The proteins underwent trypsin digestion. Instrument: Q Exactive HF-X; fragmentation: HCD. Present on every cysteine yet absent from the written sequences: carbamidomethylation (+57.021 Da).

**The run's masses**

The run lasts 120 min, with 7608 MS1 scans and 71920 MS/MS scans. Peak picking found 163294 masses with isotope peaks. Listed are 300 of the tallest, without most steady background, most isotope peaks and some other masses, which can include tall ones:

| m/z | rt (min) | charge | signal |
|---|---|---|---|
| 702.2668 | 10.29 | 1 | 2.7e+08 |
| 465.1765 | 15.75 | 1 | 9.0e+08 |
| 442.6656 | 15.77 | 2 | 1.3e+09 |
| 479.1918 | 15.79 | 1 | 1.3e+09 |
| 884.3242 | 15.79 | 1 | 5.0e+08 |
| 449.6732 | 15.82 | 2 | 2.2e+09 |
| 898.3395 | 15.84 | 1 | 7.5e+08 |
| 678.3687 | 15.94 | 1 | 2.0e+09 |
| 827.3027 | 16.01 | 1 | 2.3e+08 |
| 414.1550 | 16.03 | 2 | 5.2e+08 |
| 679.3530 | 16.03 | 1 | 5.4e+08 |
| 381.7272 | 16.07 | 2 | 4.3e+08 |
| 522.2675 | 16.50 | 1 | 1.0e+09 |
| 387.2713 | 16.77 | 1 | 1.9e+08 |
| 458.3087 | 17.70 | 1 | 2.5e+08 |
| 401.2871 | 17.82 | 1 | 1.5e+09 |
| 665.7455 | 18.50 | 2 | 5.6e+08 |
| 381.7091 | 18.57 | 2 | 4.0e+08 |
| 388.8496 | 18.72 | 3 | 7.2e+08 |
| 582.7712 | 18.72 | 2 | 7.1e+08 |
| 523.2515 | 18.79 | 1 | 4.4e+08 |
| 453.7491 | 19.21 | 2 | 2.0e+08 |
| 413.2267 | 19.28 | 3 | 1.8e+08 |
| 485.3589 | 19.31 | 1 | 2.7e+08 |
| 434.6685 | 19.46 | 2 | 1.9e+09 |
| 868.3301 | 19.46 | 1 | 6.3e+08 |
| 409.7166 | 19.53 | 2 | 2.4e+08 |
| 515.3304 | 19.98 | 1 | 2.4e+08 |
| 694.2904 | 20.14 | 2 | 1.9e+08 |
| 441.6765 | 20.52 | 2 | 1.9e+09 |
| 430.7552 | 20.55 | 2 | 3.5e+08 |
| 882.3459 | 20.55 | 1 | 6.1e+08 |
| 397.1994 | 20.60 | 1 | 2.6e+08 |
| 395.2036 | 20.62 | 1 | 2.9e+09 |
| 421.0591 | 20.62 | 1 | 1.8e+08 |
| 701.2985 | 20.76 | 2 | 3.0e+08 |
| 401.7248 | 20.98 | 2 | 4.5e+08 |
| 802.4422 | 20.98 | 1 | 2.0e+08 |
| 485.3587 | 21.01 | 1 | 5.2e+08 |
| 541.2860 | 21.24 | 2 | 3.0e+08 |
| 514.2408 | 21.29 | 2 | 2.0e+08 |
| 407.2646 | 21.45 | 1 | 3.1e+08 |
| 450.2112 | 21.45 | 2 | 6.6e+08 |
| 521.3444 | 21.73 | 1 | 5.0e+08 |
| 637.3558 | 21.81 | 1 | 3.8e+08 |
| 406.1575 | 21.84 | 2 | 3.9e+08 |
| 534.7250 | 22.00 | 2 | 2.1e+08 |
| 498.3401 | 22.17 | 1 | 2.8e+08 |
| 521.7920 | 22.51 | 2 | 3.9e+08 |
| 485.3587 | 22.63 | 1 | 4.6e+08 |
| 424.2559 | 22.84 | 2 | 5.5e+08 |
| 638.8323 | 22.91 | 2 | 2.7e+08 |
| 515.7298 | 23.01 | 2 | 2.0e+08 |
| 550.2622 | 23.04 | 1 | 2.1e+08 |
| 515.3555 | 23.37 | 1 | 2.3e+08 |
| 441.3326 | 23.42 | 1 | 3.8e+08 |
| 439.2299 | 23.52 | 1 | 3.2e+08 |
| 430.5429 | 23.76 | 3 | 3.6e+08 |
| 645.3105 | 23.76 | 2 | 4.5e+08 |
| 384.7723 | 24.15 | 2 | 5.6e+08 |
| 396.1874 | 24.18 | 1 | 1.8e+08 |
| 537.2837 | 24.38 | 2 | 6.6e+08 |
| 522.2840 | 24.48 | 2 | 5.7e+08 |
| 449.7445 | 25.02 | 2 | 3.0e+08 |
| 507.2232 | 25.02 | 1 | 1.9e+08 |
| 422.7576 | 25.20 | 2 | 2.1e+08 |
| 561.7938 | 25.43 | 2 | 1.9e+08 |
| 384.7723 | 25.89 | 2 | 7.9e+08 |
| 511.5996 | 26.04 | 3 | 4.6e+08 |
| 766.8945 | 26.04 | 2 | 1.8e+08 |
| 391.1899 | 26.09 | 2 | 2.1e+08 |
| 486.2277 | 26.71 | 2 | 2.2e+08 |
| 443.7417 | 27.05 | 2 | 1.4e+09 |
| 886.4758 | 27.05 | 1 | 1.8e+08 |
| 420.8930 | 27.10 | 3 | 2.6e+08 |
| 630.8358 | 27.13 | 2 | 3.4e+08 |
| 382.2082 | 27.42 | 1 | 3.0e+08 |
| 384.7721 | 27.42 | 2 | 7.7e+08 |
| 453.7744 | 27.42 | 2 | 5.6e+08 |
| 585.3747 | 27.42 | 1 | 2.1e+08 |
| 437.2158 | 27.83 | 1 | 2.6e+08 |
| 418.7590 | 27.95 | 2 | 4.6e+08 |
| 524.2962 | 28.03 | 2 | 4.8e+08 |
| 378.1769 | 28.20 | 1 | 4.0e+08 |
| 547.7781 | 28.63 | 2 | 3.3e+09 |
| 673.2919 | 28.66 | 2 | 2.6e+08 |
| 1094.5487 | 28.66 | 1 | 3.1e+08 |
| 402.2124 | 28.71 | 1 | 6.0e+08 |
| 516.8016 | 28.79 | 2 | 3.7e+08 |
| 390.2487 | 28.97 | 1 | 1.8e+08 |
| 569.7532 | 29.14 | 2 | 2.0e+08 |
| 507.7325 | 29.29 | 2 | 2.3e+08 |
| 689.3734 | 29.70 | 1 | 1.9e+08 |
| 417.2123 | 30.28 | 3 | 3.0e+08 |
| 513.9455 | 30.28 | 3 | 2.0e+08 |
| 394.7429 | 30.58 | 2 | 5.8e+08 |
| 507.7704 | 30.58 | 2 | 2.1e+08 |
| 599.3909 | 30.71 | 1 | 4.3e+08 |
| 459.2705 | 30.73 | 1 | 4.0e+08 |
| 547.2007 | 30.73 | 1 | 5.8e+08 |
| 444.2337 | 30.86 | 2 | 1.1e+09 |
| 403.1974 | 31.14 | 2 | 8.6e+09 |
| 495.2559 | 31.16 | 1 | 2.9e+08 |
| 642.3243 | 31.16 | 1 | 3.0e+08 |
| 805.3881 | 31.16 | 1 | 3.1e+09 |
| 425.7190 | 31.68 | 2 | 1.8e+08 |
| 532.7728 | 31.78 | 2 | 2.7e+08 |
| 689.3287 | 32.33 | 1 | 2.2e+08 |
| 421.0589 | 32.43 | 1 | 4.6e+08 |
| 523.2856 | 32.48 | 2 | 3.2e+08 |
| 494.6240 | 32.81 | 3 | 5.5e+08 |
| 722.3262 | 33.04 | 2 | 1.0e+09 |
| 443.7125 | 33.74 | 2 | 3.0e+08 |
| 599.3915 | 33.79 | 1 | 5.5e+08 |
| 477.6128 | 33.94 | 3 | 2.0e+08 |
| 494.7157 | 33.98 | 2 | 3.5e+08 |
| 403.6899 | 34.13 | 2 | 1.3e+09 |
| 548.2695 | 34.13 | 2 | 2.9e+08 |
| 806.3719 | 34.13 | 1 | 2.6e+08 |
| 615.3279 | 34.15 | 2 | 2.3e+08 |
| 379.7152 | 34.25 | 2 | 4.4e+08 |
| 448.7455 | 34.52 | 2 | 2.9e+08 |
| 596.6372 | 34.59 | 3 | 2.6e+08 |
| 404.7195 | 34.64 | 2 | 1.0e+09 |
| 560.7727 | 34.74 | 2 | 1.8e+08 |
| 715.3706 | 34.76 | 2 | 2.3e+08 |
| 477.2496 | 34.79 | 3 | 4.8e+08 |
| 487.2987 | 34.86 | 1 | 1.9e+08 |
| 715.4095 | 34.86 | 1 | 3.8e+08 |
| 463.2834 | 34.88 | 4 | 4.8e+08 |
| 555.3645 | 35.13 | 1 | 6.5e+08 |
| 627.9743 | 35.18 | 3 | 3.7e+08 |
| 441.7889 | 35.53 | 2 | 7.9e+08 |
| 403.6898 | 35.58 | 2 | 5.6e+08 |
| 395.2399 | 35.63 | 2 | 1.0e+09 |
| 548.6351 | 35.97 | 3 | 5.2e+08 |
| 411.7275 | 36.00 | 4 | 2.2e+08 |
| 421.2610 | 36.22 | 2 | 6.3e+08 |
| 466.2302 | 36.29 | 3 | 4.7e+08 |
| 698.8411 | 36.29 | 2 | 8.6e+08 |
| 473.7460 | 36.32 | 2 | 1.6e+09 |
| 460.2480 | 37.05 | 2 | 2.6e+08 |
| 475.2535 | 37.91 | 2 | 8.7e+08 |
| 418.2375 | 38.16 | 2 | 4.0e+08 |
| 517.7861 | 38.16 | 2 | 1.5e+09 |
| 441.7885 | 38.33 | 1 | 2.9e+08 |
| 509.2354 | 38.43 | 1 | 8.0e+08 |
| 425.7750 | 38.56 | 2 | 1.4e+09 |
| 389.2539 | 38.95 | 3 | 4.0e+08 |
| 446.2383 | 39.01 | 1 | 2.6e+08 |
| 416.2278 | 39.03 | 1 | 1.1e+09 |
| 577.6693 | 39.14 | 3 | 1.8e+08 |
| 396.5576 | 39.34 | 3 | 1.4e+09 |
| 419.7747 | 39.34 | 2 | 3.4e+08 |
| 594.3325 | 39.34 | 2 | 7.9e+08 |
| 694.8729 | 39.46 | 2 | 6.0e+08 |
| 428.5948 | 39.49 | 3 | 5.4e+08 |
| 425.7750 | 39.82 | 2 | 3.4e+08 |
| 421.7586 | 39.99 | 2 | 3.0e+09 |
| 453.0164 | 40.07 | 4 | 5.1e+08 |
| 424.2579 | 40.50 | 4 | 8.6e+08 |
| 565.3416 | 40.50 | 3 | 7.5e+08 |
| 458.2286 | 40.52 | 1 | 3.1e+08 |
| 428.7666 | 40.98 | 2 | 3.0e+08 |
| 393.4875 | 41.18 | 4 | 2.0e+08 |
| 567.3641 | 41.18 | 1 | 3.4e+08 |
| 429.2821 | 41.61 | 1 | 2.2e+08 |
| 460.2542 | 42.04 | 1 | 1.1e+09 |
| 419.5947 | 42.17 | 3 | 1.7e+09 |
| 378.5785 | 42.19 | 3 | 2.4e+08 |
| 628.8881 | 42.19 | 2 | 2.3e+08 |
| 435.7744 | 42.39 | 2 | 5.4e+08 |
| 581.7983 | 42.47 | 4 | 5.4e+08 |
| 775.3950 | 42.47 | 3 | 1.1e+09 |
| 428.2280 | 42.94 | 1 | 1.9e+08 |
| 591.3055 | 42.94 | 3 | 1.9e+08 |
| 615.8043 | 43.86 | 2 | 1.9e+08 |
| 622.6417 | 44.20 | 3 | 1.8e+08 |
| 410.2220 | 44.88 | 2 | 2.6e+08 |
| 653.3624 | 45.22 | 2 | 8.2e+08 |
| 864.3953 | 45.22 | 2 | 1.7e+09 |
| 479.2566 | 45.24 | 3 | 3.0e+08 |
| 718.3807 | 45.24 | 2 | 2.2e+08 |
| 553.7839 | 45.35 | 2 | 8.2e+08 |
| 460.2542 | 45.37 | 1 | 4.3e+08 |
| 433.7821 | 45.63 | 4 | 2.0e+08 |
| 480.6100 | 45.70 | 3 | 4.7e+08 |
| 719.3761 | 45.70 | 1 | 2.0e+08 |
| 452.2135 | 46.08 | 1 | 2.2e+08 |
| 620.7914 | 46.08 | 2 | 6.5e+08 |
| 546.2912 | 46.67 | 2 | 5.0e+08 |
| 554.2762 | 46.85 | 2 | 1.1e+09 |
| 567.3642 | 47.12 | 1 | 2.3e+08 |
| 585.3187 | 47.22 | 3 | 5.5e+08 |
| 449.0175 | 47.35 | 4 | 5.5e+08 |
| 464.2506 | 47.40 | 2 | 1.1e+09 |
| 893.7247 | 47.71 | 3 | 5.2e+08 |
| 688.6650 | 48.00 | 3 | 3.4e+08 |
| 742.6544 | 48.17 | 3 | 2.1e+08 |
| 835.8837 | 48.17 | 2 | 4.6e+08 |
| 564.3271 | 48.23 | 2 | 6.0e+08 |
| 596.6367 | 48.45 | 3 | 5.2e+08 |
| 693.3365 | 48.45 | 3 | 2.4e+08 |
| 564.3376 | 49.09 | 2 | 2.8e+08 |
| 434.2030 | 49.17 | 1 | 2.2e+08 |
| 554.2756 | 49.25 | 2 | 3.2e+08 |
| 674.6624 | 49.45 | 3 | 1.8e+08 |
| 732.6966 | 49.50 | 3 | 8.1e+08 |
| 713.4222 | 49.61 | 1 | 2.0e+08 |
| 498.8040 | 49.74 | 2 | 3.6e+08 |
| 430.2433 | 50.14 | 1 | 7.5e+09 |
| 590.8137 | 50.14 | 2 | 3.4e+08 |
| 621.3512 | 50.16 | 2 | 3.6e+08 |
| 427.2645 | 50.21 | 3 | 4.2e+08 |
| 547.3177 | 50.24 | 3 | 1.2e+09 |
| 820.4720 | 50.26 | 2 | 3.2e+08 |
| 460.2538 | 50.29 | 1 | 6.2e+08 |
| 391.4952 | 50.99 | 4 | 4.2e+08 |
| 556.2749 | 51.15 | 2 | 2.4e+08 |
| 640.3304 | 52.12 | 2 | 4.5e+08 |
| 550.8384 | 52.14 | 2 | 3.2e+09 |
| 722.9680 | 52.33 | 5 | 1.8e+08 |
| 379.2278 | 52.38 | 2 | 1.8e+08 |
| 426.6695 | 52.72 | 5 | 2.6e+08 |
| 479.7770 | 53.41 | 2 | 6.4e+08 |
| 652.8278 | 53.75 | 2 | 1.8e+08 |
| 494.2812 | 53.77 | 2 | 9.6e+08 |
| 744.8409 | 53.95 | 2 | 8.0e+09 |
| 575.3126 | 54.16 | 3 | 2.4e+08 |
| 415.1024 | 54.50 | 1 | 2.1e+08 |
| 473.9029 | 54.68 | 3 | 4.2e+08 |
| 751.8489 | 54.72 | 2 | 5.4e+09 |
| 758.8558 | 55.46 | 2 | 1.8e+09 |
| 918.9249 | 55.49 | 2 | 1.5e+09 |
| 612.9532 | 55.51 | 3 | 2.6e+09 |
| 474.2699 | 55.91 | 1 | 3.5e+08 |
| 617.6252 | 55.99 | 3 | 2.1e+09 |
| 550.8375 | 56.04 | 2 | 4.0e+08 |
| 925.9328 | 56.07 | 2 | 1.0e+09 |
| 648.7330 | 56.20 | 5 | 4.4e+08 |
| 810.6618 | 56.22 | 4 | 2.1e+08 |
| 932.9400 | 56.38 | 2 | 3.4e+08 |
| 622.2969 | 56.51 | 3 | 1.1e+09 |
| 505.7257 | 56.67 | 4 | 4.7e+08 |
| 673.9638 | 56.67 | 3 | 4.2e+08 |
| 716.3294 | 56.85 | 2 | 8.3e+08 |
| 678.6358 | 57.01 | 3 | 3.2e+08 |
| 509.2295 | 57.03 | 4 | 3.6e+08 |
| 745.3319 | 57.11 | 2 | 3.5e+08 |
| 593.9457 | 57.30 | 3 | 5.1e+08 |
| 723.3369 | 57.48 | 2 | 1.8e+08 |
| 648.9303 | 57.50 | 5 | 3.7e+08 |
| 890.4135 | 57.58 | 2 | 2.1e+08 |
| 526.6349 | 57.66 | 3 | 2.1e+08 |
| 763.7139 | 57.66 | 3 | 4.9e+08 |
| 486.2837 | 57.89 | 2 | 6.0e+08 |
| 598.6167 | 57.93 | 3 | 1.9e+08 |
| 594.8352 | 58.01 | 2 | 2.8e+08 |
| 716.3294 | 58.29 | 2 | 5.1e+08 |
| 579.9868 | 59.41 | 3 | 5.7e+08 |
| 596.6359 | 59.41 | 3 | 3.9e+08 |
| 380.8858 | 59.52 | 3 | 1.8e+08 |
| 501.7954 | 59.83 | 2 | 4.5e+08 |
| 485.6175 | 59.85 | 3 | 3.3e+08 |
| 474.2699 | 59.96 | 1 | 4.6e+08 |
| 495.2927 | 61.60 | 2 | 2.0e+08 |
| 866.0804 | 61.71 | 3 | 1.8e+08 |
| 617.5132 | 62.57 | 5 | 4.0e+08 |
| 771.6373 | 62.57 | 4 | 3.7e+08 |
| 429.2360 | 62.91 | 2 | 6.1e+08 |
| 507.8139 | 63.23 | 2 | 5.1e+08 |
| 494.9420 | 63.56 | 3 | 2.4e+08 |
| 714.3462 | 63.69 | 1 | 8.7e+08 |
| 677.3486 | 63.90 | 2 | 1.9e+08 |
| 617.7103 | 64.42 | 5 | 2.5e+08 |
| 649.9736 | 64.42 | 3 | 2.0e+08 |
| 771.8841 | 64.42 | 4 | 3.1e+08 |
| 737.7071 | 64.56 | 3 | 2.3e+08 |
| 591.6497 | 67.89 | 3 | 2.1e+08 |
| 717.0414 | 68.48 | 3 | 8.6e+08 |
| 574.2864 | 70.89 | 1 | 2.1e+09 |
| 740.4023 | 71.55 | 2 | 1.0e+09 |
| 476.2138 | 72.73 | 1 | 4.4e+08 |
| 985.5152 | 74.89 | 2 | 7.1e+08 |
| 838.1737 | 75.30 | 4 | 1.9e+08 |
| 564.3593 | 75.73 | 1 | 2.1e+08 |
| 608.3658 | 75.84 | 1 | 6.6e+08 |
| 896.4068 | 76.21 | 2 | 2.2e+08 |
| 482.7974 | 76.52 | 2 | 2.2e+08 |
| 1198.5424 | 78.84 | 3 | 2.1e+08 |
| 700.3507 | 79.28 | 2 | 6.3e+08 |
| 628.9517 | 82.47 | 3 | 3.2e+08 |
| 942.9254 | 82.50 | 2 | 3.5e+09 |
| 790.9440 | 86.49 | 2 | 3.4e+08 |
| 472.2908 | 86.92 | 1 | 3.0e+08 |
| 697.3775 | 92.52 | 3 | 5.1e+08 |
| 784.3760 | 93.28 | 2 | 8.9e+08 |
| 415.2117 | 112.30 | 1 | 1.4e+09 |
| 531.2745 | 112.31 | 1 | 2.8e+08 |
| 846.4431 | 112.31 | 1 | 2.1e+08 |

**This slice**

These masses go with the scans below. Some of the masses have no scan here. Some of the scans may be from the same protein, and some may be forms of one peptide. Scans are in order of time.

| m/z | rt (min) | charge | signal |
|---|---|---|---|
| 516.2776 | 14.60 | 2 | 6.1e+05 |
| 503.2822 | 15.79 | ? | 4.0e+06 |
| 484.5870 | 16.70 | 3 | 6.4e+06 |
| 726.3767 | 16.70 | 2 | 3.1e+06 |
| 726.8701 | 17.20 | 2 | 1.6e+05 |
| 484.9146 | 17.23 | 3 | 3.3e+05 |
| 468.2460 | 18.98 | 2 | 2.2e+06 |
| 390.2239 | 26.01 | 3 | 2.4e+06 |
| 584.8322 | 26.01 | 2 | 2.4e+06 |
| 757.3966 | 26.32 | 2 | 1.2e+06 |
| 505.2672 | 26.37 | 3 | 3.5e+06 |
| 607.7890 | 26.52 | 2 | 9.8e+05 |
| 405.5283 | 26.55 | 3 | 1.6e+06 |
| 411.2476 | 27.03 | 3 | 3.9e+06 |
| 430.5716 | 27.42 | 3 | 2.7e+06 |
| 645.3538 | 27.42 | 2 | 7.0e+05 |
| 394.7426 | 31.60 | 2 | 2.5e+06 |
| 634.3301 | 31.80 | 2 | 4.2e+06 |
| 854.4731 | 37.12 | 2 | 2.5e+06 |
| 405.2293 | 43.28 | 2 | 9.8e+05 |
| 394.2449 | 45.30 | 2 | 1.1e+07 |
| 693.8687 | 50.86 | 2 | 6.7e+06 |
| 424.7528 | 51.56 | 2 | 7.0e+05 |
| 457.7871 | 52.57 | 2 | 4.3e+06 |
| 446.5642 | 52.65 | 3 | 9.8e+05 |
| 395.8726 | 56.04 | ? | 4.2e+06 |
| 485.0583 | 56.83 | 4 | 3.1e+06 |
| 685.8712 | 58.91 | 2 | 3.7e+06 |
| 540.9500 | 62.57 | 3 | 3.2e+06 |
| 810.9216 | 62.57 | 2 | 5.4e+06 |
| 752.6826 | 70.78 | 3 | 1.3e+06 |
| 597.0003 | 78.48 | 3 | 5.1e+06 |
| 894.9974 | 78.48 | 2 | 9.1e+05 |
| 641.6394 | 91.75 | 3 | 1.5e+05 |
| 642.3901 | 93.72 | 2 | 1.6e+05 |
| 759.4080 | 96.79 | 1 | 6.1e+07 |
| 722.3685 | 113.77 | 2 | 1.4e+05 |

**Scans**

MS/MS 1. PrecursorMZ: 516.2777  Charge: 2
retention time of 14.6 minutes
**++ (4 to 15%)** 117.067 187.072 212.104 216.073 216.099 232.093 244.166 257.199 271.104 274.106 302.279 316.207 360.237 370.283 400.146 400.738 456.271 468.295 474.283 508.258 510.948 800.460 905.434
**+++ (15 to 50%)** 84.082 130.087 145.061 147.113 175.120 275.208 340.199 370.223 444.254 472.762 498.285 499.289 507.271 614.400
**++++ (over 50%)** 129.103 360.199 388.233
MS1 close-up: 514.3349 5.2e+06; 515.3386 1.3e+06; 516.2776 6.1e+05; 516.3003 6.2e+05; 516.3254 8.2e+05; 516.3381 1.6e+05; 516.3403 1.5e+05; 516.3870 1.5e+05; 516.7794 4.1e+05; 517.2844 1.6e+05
Annotation: 84.08: imm. K-NH3, 117.07: a2, 129.10: y1-H2O, 130.09: y1-NH3, 145.06: b2, 147.11: y1, 232.09: b3, 257.20: y2-H2O, 271.10: b4-H2O, 274.11: internal SGE, 275.21: y2, 340.20: internal PNK, 400.15: b5-H2O, 400.74: y7(2+), 444.25: y8(2+), 468.30: internal PNKK, 472.76: y9(2+), 507.27: precursor-H2O(2+), 614.40: y5, 800.46: y7
Proposed sequence: SGSGEPNKKK (confidence 99%)

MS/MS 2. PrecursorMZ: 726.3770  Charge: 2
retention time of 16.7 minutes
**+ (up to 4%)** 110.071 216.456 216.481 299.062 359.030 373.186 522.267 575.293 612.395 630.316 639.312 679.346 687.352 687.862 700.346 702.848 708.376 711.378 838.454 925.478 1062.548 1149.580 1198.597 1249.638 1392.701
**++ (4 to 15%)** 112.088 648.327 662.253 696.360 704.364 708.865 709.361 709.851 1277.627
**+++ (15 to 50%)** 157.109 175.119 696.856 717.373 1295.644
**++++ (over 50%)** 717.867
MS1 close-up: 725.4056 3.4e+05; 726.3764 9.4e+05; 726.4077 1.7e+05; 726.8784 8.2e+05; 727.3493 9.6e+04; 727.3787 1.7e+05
Annotation: 110.07: imm. H, 112.09: imm. R-NH3, 157.11: y1-H2O, 175.12: y1, 373.19: y3-NH3, 575.29: b11(2+), 630.32: b12-H2O(2+), 648.33: y12(2+), 717.37: precursor-H2O(2+), 717.87: precursor-NH3(2+), 838.45: b8, 925.48: b9, 1062.55: b10, 1149.58: b11, 1198.60: y11, 1249.64: a12, 1277.63: b12, 1295.64: y12
Proposed sequence: RPVTGNNVSHSQR (confidence 99%)

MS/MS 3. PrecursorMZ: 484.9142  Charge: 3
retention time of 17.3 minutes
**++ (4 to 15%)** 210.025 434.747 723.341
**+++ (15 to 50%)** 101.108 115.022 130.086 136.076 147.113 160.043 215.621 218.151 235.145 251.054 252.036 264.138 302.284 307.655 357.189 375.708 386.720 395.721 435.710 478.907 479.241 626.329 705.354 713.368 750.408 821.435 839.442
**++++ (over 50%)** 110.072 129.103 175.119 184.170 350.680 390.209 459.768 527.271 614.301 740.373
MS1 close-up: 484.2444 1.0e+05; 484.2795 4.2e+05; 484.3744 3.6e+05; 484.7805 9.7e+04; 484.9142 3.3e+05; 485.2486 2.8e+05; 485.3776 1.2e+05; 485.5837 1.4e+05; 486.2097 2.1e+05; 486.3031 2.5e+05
Annotation: 110.07: imm. H, 175.12: y1, 264.14: y4(2+), 307.66: y5(2+), 357.19: y6(2+), 390.21: y3, 478.91: precursor-H2O(3+), 479.24: precursor-NH3(3+), 527.27: y4, 614.30: y5, 626.33: b6, 713.37: y6, 723.34: b7-NH3, 740.37: b7, 821.44: b8-H2O, 839.44: b8
Proposed sequence: RPVTGN(+0.98)NVSHSQR (confidence 85%); RPVTGNN(+0.98)VSHSQR (confidence 5%)
Same sequence; the site is what is uncertain.

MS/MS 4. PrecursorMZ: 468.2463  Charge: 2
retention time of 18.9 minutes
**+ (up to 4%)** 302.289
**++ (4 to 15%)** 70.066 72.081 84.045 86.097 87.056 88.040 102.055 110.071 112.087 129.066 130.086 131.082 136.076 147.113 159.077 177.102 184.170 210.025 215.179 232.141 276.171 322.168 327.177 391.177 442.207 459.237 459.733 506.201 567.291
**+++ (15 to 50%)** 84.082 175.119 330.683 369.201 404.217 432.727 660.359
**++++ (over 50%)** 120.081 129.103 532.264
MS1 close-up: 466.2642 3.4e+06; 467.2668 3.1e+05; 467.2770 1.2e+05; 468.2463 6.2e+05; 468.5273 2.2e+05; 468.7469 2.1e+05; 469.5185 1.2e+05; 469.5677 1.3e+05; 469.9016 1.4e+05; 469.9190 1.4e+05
Annotation: 84.08: imm. K-NH3, 110.07: imm. H, 112.09: imm. R-NH3, 120.08: imm. F, 129.07: b2, 136.08: imm. Y, 175.12: y1, 232.14: y2, 276.17: internal FK, 322.17: y5-NH3(2+), 330.68: y5(2+), 369.20: y3, 404.22: y6(2+), 432.73: y7(2+), 459.24: precursor-H2O(2+), 459.73: precursor-NH3(2+), 532.26: y4, 567.29: b5, 660.36: y5
Proposed sequence: AGFKYHGR (confidence 99%)

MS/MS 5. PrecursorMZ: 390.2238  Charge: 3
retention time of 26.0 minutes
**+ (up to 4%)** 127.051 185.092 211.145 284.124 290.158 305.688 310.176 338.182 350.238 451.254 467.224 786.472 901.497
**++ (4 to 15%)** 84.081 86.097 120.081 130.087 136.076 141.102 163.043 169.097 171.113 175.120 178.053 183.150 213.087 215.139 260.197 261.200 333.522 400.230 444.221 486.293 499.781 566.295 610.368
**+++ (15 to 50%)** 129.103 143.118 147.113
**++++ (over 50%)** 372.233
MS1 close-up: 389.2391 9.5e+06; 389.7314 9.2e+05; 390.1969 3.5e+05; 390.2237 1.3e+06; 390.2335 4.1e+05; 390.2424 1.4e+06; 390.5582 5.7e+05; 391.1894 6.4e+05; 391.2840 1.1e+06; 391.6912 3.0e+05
Annotation: 84.08: imm. K-NH3, 86.10: imm. L/I, 129.10: y1-H2O, 130.09: y1-NH3, 143.12: a2, 147.11: y1, 171.11: b2, 260.20: y2, 284.12: internal APD, 333.52: y9(3+), 451.25: y8(2+), 486.29: y4, 499.78: y9(2+), 786.47: y7, 901.50: y8
Proposed sequence: VAPDATKPEIK (confidence 99%)

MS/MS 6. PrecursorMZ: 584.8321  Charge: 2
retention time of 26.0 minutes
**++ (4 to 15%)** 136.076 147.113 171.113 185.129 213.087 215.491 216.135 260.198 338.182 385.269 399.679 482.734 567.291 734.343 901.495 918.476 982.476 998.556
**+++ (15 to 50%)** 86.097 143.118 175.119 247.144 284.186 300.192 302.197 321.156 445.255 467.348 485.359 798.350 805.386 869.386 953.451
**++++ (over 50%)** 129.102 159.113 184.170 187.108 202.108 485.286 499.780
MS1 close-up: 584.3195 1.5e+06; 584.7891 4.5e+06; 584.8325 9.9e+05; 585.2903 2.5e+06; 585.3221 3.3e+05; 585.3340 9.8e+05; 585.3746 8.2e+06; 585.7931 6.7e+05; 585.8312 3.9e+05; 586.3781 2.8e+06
Same neutral mass as scan 5, at another charge and at about the same time. Shared peaks include scan 5's b2, y1, y2, y8 and y9(2+).
Annotation: 86.10: imm. L/I, 129.10: y1-H2O, 143.12: a2, 147.11: y1, 171.11: b2, 260.20: y2, 499.78: y9(2+), 901.50: y8, 998.56: y9
Proposed sequence: VAPDATKPEIK (confidence 90%)
Further peaks fit a co-eluting peptide: SVLATQM(+15.99)M(+15.99)AGK (2+), giving 187.11: b2, 300.19: b3, 798.35: y7, 869.39: y8, 982.48: y9

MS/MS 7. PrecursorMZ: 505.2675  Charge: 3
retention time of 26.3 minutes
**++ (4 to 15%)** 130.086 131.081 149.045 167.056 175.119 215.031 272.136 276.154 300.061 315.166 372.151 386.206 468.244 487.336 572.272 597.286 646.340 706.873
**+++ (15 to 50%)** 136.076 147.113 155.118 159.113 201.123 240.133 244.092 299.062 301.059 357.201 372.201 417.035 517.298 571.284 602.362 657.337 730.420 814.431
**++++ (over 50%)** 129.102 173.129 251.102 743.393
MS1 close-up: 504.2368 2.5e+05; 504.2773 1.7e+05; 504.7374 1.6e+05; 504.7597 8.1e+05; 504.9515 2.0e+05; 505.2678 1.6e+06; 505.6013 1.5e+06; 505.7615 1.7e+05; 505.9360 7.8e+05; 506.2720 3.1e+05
Annotation: 129.10: y1-H2O, 130.09: y1-NH3, 147.11: y1, 159.11: a2, 276.15: y2, 372.15: internal NEQ, 372.20: y6(2+), 386.21: b7(2+), 468.24: internal PELQ, 517.30: y4, 597.29: internal PELQE, 646.34: y5, 743.39: y6, 814.43: y7
Proposed sequence: SVNEQK(+14.02)APELQEK (confidence 95%)

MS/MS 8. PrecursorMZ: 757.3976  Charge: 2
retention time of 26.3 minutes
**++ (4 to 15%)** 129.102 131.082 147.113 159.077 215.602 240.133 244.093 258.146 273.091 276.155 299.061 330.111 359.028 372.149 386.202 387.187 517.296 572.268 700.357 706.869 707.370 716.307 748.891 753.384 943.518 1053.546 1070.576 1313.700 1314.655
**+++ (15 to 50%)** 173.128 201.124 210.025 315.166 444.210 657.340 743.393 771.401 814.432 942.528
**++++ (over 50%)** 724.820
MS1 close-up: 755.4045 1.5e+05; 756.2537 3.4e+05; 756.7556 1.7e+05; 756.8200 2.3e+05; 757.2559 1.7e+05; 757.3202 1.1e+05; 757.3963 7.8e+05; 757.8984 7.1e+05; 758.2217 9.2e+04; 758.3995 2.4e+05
The same neutral mass as scan 7, at another charge and at about the same time. A modification may sit on another residue here, which would move the fragments between the two sites. Shared peaks include scan 7's b7(2+), y1, y2, y4, y6 and y7.
Annotation: 129.10: y1-H2O, 147.11: y1, 258.15: y2-H2O, 276.16: y2, 386.20: b7(2+), 387.19: y3-NH3, 444.21: b4, 517.30: y4, 572.27: b5, 700.36: b6, 743.39: y6, 748.89: precursor-NH3(2+), 753.38: b7-H2O, 771.40: b7, 814.43: y7, 942.53: y8, 1053.55: y9-NH3, 1070.58: y9
Proposed sequence: SVNE(+14.02)QKAPELQEK (confidence 85%); other (confidence 15%)

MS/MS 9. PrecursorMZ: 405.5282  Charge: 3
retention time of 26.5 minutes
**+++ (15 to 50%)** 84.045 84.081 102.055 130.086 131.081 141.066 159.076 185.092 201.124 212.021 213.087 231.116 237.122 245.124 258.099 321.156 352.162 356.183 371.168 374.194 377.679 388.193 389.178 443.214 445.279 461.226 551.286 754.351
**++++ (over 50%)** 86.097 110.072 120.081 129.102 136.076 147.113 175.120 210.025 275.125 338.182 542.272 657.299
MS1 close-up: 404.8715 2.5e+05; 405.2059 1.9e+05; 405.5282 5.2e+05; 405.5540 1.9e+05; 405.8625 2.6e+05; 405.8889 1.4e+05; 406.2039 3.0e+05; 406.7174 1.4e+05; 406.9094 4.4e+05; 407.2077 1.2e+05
Annotation: 110.07: imm. H, 120.08: imm. F, 136.08: imm. Y, 175.12: y1, 185.09: internal SP, 213.09: internal PD, 231.12: b4(2+), 275.13: b2, 321.16: y2-NH3, 338.18: y2, 356.18: b3-H2O, 374.19: b3, 377.68: y6(2+), 443.21: b4-H2O, 461.23: b4, 542.27: y4, 657.30: y5, 754.35: y6
Proposed sequence: HHVSPDGFYR (confidence 99%)

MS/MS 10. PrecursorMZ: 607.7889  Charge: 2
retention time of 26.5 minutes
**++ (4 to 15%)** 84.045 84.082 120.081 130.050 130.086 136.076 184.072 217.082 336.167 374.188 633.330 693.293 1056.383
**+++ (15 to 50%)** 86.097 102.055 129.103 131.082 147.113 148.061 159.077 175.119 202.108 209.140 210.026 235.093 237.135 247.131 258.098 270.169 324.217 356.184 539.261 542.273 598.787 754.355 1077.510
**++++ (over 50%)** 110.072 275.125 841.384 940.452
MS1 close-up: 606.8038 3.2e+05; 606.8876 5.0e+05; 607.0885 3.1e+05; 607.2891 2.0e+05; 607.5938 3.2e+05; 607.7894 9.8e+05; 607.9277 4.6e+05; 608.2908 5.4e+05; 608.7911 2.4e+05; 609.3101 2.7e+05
The same neutral mass as scan 9, at another charge and at about the same time. Shared peaks include that scan's b2, y1, y4 and y6.
Annotation: 110.07: imm. H, 120.08: imm. F, 136.08: imm. Y, 175.12: y1, 209.14: internal HV-CO, 237.14: internal HV, 247.13: a2, 275.13: b2, 356.18: b3-H2O, 539.26: y9(2+), 542.27: y4, 598.79: precursor-H2O(2+), 754.36: y6, 841.38: y7, 940.45: y8, 1077.51: y9
Proposed sequence: HHVSPDGFYR (confidence 99%)

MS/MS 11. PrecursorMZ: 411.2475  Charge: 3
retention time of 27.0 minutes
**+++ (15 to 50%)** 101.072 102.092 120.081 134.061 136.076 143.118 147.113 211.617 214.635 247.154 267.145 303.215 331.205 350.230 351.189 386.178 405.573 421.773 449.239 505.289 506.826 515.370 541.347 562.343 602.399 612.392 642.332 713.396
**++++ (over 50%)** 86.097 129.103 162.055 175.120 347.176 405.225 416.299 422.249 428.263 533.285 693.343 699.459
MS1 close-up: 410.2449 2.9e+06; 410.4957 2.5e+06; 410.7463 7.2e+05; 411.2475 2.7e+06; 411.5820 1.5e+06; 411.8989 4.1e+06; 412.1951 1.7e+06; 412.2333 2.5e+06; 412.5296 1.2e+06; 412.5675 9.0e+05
Annotation: 86.10: imm. L/I, 101.07: imm. Q, 120.08: imm. F, 175.12: y1, 267.15: b4(2+), 303.22: y2, 350.23: y6(2+), 405.23: b3, 405.57: precursor-NH3(3+), 416.30: y3, 505.29: a4, 515.37: y4, 533.29: b4, 602.40: y5, 699.46: y6
Proposed sequence: RTFQPSVLKR (confidence 99%)
Further peaks fit a co-eluting peptide: RGHAVGDIPGVR (3+), giving 351.19: b3, 428.26: y4, 541.35: y5, 693.34: b7, 713.40: y7

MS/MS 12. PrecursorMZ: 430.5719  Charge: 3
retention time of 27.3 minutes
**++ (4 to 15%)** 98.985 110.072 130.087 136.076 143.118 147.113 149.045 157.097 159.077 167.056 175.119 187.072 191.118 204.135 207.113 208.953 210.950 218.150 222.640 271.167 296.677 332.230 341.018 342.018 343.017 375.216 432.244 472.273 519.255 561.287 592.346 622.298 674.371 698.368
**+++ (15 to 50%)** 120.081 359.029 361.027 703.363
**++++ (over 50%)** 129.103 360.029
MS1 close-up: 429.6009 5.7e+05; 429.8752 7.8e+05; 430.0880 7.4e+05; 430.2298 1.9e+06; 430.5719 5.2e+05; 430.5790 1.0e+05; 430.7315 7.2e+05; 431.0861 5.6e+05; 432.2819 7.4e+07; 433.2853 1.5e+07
Annotation: 120.08: imm. F, 129.10: y1-H2O, 130.09: y1-NH3, 136.08: imm. Y, 147.11: y1, 191.12: a2, 204.14: y2, 296.68: y5(2+), 332.23: y3, 375.22: b3, 472.27: b4, 592.35: y5, 698.37: b6
Proposed sequence: AFRPPEPYKGK (confidence 99%)

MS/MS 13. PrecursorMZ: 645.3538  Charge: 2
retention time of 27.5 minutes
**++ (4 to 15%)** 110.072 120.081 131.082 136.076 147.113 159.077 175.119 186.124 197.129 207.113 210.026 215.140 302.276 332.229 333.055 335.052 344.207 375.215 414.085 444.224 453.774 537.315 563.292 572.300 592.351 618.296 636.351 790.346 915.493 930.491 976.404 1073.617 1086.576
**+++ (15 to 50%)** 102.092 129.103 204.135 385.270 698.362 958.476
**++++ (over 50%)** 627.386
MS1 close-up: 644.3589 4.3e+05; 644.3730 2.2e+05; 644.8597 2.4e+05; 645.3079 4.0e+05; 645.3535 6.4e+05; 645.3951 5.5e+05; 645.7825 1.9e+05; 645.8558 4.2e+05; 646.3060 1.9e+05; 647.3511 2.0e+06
The same neutral mass as scan 12, in a different charge state and at about the same time. Shared peaks include scan 12's b3, b6, y1, y2, y3 and y5.
Annotation: 120.08: imm. F, 129.10: y1-H2O, 136.08: imm. Y, 147.11: y1, 186.12: y2-H2O, 204.14: y2, 332.23: y3, 375.22: b3, 563.29: b10-H2O(2+), 572.30: b10(2+), 592.35: y5, 636.35: precursor-H2O(2+), 698.36: b6, 915.49: y8, 958.48: b8, 1086.58: b9
Proposed sequence: AFRPPEPYKGK (confidence 99%)

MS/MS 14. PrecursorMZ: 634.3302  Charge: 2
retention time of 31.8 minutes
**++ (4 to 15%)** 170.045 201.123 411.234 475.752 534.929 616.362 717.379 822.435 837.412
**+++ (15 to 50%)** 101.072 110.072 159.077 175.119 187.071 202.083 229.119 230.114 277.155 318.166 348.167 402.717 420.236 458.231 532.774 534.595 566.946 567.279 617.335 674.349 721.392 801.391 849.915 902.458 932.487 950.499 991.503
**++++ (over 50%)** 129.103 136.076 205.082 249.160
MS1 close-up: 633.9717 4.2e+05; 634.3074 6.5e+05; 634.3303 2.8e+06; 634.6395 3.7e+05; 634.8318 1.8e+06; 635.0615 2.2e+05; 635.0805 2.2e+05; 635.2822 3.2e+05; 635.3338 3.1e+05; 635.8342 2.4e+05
Annotation: 101.07: imm. Q, 136.08: imm. Y, 187.07: y2-H2O, 201.12: internal ID-CO, 205.08: y2, 229.12: internal ID, 230.11: internal TQ, 249.16: a2, 277.16: b2, 318.17: y3, 402.72: b7-H2O(2+), 475.75: b8(2+), 721.39: b6, 822.44: b7, 932.49: b8-H2O, 950.50: b8, 991.50: y9
Proposed sequence: IYKSTQTQIDA (confidence 99%)

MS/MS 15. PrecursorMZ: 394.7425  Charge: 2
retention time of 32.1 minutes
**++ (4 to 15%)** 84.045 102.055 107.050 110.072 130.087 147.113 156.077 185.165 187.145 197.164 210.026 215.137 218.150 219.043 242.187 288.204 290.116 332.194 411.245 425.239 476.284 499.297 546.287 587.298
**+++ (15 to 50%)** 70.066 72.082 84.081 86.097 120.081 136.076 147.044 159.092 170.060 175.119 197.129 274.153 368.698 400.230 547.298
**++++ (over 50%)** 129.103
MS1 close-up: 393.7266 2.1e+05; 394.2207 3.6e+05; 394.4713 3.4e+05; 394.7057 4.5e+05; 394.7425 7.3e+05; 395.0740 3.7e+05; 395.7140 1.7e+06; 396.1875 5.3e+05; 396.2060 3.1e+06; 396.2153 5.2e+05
Annotation: 70.07: imm. P, 84.08: imm. K-NH3, 86.10: imm. L/I, 120.08: imm. F, 175.12: y1, 242.19: b2, 274.15: y5(2+), 400.23: y4, 547.30: y5
Proposed sequence: LKFAGPR (confidence 45%); KLFPAGR (confidence 15%); other (confidence 40%)
More than one peptide fits the precursor and some of the fragments.

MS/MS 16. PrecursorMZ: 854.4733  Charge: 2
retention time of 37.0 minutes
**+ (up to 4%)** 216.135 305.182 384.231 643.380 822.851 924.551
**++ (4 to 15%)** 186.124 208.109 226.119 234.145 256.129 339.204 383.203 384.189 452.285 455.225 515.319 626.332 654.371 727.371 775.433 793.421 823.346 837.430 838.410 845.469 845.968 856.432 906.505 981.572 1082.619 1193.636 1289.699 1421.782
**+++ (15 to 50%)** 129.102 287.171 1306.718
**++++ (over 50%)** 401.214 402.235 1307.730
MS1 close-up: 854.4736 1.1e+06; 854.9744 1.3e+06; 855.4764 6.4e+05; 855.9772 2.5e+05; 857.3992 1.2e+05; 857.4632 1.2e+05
Annotation: 186.12: internal GK, 226.12: internal PQ, 256.13: internal PAS, 287.17: b3, 339.20: internal GAPL, 383.20: b4-H2O, 384.19: b4-NH3, 401.21: b4, 455.23: internal PQTGA, 626.33: b6, 643.38: y6, 654.37: y13(2+), 727.37: b7, 775.43: y15(2+), 837.43: b9-H2O, 838.41: b9-NH3, 845.47: precursor-H2O(2+), 845.97: precursor-NH3(2+), 924.55: y9, 981.57: y10, 1082.62: y11, 1193.64: y12-NH3, 1307.73: y13, 1421.78: y14
Proposed sequence: TGKNPQTGAPLNIPASK(+14.02) (confidence 90%)

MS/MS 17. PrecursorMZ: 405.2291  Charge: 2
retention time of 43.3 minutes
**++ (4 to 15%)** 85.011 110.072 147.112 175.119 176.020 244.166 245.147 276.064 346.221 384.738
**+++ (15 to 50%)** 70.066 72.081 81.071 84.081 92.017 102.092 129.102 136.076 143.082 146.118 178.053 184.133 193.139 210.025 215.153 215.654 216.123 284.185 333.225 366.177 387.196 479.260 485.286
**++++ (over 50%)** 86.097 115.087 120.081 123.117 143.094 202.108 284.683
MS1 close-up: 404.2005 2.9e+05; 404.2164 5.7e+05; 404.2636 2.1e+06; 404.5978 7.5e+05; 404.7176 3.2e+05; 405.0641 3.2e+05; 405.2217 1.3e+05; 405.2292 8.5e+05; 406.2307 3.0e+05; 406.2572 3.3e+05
Annotation: 72.08: imm. V, 86.10: imm. L/I, 110.07: imm. H, 115.09: a2, 143.08: b2
Proposed sequence: AAVEHLLG (confidence 60%); other (confidence 40%)

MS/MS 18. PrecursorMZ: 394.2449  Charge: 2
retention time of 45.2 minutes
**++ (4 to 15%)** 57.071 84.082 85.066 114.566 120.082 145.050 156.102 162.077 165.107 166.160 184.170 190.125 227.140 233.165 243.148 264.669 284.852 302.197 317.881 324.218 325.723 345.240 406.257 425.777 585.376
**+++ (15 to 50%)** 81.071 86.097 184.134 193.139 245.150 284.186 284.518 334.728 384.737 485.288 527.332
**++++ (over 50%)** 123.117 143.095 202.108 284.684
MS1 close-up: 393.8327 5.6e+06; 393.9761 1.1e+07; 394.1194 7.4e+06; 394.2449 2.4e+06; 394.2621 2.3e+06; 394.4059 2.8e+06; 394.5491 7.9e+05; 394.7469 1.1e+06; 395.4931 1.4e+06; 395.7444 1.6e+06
Annotation: 86.10: imm. L/I, 120.08: imm. F, 233.17: a2, 243.15: b2-H2O, 527.33: y5
Proposed sequence: IFGPVVR (confidence 40%); other (confidence 60%)

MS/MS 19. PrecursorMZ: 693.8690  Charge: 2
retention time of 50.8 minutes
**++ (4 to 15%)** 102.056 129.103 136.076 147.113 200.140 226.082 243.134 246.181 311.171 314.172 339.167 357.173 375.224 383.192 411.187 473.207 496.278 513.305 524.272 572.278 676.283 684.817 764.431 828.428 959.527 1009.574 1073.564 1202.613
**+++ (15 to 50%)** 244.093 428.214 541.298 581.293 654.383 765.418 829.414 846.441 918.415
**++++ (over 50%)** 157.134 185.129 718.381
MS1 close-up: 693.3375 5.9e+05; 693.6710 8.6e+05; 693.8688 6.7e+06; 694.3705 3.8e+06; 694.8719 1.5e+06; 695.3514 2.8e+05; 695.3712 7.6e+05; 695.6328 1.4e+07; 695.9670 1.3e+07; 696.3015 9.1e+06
Annotation: 102.06: imm. E, 129.10: y1-H2O, 147.11: y1, 157.13: a2, 185.13: b2, 226.08: internal EN-H2O, 243.13: internal LE, 244.09: internal EN, 246.18: y2, 314.17: b3, 375.22: y3, 411.19: b4-NH3, 428.21: b4, 473.21: internal PM(+15.99)VE, 513.31: a5, 524.27: b5-NH3, 541.30: b5, 572.28: internal PM(+15.99)VEV, 654.38: y6-CH4SO, 718.38: y6, 828.43: y7-H2O, 829.41: y7-NH3, 846.44: y7, 959.53: y8, 1009.57: y9-CH4SO, 1073.56: y9, 1202.61: y10
Proposed sequence: ALENIQPM(+15.99)VEVK (confidence 99%)

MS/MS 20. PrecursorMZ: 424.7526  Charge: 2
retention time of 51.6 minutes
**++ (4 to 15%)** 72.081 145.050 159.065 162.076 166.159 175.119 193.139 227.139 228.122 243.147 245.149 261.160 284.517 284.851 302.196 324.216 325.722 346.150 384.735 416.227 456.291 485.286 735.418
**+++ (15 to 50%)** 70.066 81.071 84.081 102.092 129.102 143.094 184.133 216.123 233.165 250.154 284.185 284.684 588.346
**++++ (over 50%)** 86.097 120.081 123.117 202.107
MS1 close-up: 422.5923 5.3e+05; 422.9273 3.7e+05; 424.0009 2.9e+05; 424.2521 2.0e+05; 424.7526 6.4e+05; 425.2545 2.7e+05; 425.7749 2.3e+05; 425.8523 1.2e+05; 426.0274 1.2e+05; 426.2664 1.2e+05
Annotation: 72.08: imm. V, 86.10: imm. L/I, 120.08: imm. F, 175.12: y1, 233.17: a2, 243.15: b2-H2O, 261.16: b2, 588.35: y6, 735.42: y7
Proposed sequence: LFGSIGVR (confidence 90%)

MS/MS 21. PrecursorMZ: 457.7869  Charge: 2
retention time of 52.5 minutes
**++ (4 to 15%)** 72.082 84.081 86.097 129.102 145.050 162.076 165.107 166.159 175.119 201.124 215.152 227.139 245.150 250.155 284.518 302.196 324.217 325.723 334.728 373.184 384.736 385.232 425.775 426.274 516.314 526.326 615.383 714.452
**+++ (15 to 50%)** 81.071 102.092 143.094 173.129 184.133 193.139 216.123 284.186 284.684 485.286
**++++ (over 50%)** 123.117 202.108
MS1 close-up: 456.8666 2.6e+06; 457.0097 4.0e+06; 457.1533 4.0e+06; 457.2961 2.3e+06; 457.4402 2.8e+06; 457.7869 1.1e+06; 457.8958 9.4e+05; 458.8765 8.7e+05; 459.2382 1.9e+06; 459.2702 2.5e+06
Annotation: 72.08: imm. V, 86.10: imm. L/I, 173.13: a2, 175.12: y1, 201.12: b2, 516.31: y4, 615.38: y5, 714.45: y6
Proposed sequence: SIVVLVER (confidence 90%)

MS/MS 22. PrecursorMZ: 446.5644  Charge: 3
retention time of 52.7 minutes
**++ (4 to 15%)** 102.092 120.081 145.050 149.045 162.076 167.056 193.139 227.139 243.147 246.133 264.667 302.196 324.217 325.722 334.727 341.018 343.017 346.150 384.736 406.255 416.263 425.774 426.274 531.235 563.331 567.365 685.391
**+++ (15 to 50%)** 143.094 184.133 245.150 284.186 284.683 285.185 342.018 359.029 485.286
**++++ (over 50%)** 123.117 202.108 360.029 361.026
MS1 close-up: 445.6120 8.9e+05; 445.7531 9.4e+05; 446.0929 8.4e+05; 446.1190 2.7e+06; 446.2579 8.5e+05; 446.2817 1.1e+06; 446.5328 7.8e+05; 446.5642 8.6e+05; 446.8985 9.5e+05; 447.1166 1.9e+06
Annotation: 120.08: imm. F, 416.26: y4, 531.24: b4, 563.33: y5
Proposed sequence: MRDQFPFAVAR (confidence 90%)

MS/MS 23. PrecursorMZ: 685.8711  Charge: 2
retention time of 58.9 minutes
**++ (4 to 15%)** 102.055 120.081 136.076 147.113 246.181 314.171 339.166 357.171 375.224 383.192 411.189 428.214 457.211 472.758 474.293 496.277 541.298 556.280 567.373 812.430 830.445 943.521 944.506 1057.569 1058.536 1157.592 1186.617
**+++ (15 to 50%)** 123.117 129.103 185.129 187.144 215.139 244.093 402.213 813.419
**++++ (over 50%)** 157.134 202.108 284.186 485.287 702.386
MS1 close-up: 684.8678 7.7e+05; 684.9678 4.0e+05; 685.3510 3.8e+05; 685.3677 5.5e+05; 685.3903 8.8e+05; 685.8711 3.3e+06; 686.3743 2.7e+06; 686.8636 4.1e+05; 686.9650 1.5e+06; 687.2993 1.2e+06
Relative to scan 19, this peptide measures about 16.00 Da lighter. Shared peaks include that scan's b2, b3, b4, b5, y1, y2 and y3. Moved by the same mass: that scan's y6 to 702.39, y7 to 830.45, y8 to 943.52, y9 to 1057.57, y10 to 1186.62.
Annotation: 102.06: imm. E, 129.10: y1-H2O, 147.11: y1, 157.13: a2, 185.13: b2, 244.09: internal EN, 246.18: y2, 314.17: b3, 375.22: y3, 411.19: b4-NH3, 428.21: b4, 457.21: internal PMVE, 474.29: y4, 541.30: b5, 556.28: internal PMVEV, 702.39: y6, 812.43: y7-H2O, 813.42: y7-NH3, 830.45: y7, 943.52: y8, 1057.57: y9, 1186.62: y10
Proposed sequence: ALENIQPMVEVK (confidence 99%)

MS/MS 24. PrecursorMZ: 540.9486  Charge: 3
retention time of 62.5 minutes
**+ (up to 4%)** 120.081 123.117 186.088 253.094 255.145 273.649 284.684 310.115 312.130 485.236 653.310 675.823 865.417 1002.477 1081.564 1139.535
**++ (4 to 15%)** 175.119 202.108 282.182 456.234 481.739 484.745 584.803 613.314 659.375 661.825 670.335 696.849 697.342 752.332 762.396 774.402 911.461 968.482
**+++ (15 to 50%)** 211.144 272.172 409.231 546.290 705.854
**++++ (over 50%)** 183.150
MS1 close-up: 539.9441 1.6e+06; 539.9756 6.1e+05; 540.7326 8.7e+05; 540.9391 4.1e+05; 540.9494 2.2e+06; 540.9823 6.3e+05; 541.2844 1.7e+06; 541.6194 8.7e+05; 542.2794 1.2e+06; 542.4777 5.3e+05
Annotation: 175.12: y1, 183.15: a2, 186.09: internal AN, 211.14: b2, 253.09: internal HD, 255.15: y2-NH3, 272.17: y2, 273.65: y4(2+), 282.18: b3, 310.12: internal GHD, 409.23: y3, 456.23: y7(2+), 481.74: b10(2+), 484.75: y8(2+), 546.29: y4, 584.80: y10(2+), 613.31: y11(2+), 659.38: y5, 661.83: y12-NH3(2+), 670.34: y12(2+), 696.85: y13-H2O(2+), 697.34: y13-NH3(2+), 705.85: y13(2+), 762.40: y14(2+), 774.40: y6, 911.46: y7, 968.48: y8, 1081.56: y9
Proposed sequence: PIANGSLGHDIHHPR (confidence 99%)

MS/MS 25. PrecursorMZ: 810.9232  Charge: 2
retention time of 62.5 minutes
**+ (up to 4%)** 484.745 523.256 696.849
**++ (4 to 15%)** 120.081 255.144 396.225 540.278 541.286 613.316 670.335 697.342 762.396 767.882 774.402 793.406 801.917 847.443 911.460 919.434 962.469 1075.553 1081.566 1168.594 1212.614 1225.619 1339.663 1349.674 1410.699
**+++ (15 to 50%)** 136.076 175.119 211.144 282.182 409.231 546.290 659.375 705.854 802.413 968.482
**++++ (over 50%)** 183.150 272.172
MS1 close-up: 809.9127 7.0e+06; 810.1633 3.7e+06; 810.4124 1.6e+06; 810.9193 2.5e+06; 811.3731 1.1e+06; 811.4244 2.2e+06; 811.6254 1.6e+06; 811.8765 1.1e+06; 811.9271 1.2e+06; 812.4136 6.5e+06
Same neutral mass as scan 24, in a different charge state and at about the same time. Shared peaks include that scan's y7, y8, y8(2+), y9, y11(2+), y12(2+), y13(2+) and y14(2+).
Annotation: 175.12: y1, 183.15: a2, 211.14: b2, 255.14: y2-NH3, 272.17: y2, 282.18: b3, 396.23: b4, 409.23: y3, 484.75: y8(2+), 523.26: b6-NH3, 540.28: b6, 541.29: y9(2+), 546.29: y4, 613.32: y11(2+), 659.38: y5, 670.34: y12(2+), 696.85: y13-H2O(2+), 697.34: y13-NH3(2+), 705.85: y13(2+), 762.40: y14(2+), 774.40: y6, 801.92: precursor-H2O(2+), 802.41: precursor-NH3(2+), 847.44: b9, 911.46: y7, 962.47: b10, 968.48: y8, 1075.55: b11, 1081.57: y9, 1168.59: y10, 1212.61: b12, 1225.62: y11, 1339.66: y12, 1349.67: b13, 1410.70: y13
Proposed sequence: PIANGSLGHDIHHPR (confidence 99%)

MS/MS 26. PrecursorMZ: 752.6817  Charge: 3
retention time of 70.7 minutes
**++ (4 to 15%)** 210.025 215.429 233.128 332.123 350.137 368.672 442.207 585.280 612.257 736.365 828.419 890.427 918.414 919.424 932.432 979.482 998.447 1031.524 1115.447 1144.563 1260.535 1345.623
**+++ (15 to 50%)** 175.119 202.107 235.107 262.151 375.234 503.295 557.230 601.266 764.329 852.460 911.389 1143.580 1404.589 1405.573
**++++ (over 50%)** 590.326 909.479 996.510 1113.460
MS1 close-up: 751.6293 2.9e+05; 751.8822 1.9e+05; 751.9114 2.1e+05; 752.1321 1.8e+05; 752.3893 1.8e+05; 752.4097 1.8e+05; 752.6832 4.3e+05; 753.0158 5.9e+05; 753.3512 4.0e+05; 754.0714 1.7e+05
Annotation: 175.12: y1, 235.11: b4-NH3(2+), 262.15: y2, 332.12: internal FSD-H2O, 350.14: internal FSD, 375.23: y3, 503.30: y4, 557.23: b9(2+), 590.33: y5, 601.27: b5, 736.37: y6-NH3, 764.33: b6, 852.46: y7, 909.48: y8, 911.39: b7, 979.48: y9-NH3, 996.51: y9, 998.45: b8, 1113.46: b9, 1143.58: y10, 1260.54: b10, 1345.62: y12, 1404.59: b12
Proposed sequence: SQRNDYFSDFSGVYSQISR (confidence 99%)

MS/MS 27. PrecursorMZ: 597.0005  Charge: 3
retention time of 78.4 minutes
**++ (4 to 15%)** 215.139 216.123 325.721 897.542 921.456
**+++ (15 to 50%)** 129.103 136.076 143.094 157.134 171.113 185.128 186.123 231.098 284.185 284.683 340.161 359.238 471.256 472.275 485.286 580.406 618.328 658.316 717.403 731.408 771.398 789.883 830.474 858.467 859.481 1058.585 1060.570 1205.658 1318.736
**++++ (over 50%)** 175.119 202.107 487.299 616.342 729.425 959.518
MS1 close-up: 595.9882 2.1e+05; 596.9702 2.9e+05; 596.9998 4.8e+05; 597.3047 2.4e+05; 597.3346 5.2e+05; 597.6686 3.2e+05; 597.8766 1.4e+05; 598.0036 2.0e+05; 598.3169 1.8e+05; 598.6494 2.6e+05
Annotation: 157.13: internal AI-CO, 171.11: b2, 175.12: y1, 185.13: internal AI, 186.12: internal GK, 231.10: internal TE, 359.24: y3, 471.26: b5, 487.30: y4, 616.34: y5, 729.43: y6, 731.41: b7, 830.47: b8, 858.47: y7, 959.52: y8, 1058.59: y9, 1060.57: b10, 1205.66: y10, 1318.74: y11
Proposed sequence: IGDGKIFVTELEQAIR (confidence 99%)

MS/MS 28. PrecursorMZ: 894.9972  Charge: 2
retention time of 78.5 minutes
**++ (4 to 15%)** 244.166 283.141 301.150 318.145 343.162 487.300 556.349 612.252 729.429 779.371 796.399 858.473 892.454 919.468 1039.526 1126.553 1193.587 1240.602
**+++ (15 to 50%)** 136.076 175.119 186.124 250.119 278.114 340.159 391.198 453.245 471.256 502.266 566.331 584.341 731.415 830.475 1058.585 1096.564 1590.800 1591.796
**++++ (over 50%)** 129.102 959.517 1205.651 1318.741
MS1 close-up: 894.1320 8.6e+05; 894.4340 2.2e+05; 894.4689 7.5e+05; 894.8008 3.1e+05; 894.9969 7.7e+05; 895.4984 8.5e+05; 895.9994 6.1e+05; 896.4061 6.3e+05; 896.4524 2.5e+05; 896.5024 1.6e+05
Same neutral mass as scan 27, in a different charge state and at about the same time. The peaks in common include that scan's y1, y4, y6, y7, y8, y9, y10 and y11.
Annotation: 175.12: y1, 186.12: internal GK, 301.15: internal DGK, 343.16: b4, 453.25: b5-H2O, 471.26: b5, 487.30: y4, 556.35: a6, 566.33: b6-H2O, 584.34: b6, 729.43: y6, 731.42: b7, 830.48: b8, 858.47: y7, 959.52: y8, 1058.59: y9, 1205.65: y10, 1318.74: y11
Proposed sequence: IGDGKIFVTELEQAIR (confidence 99%)

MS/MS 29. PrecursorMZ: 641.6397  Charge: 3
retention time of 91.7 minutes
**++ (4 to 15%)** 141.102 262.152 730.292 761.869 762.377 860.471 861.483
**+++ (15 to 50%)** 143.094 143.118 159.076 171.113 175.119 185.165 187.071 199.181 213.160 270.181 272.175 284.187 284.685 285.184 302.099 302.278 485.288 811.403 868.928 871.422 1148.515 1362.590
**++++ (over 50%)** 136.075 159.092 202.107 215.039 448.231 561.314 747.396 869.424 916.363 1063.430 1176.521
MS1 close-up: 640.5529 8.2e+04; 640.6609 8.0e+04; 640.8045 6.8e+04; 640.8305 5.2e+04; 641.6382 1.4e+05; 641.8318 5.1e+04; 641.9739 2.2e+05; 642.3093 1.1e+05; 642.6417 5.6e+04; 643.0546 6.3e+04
Annotation: 159.08: a2, 159.09: imm. W, 175.12: y1, 187.07: b2, 262.15: y2, 302.10: b3, 448.23: y3, 561.31: y4, 747.40: y5, 761.87: y11(2+), 762.38: y11(2+) iso1, 811.40: y12(2+), 860.47: y6, 868.93: y13(2+), 869.42: y13(2+) iso1, 916.36: b8, 1063.43: b9, 1148.52: a10, 1176.52: b10, 1362.59: b11
Proposed sequence: DADVERDDFLWLWSR (confidence 99%)

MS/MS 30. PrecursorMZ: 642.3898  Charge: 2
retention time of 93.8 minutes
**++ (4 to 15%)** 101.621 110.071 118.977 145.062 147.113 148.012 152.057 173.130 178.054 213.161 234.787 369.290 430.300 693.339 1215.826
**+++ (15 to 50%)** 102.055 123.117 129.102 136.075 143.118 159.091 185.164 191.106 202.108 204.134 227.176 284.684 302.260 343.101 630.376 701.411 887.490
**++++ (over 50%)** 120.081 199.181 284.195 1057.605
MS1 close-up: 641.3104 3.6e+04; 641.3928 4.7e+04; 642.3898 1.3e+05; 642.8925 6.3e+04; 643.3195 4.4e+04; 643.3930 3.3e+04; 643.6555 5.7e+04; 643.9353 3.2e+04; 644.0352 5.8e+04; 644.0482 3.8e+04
Annotation: 102.06: imm. E, 129.10: y1-H2O, 147.11: y1, 159.09: imm. W, 199.18: a2, 204.13: y2, 227.18: b2, 284.20: b3, 430.30: y4, 630.38: y6, 701.41: y7, 887.49: y8, 1057.61: y10
Proposed sequence: LLGLWAAELLGK (confidence 99%)

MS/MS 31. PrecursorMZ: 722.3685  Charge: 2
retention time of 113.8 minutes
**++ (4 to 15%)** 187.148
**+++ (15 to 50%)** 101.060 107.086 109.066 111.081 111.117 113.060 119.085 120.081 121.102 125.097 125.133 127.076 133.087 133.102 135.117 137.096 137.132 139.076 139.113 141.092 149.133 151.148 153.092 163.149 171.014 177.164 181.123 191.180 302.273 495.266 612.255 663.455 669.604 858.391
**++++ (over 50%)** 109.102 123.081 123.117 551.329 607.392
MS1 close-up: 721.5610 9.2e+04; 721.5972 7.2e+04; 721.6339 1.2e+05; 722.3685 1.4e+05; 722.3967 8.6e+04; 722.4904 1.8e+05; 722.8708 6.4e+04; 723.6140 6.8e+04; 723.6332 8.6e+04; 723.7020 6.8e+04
Annotation: -
Proposed sequence: unassigned

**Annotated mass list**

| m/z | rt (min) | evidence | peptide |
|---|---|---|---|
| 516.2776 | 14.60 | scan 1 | SGSGEPNKKK |
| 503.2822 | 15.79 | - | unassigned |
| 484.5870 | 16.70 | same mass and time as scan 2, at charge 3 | RPVTGNNVSHSQR |
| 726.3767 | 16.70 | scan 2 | RPVTGNNVSHSQR |
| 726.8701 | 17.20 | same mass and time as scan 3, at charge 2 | RPVTGN(+0.98)NVSHSQR (site uncertain) |
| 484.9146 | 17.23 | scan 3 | RPVTGN(+0.98)NVSHSQR (site uncertain) |
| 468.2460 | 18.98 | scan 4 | AGFKYHGR |
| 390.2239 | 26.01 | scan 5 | VAPDATKPEIK |
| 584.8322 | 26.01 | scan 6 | VAPDATKPEIK |
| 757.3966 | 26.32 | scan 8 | SVNE(+14.02)QKAPELQEK |
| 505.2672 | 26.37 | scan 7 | SVNEQK(+14.02)APELQEK |
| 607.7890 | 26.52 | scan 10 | HHVSPDGFYR |
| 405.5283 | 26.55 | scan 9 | HHVSPDGFYR |
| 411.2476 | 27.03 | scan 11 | RTFQPSVLKR |
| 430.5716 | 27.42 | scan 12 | AFRPPEPYKGK |
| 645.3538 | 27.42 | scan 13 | AFRPPEPYKGK |
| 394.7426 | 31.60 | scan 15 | LKFAGPR (only a guess) |
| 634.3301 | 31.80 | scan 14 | IYKSTQTQIDA |
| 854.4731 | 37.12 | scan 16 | TGKNPQTGAPLNIPASK(+14.02) |
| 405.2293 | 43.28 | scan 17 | AAVEHLLG (uncertain) |
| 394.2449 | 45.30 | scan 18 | IFGPVVR (only a guess) |
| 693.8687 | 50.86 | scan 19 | ALENIQPM(+15.99)VEVK |
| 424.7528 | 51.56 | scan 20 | LFGSIGVR |
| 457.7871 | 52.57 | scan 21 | SIVVLVER |
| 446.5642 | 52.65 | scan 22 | MRDQFPFAVAR |
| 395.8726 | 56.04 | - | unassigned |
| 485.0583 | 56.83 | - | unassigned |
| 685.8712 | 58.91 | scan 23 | ALENIQPMVEVK |
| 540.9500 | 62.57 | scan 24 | PIANGSLGHDIHHPR |
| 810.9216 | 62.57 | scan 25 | PIANGSLGHDIHHPR |
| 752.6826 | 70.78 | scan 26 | SQRNDYFSDFSGVYSQISR |
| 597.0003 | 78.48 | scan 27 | IGDGKIFVTELEQAIR |
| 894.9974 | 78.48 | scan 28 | IGDGKIFVTELEQAIR |
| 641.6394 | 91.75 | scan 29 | DADVERDDFLWLWSR |
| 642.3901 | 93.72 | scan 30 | LLGLWAAELLGK |
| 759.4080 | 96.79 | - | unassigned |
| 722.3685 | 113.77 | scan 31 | unassigned |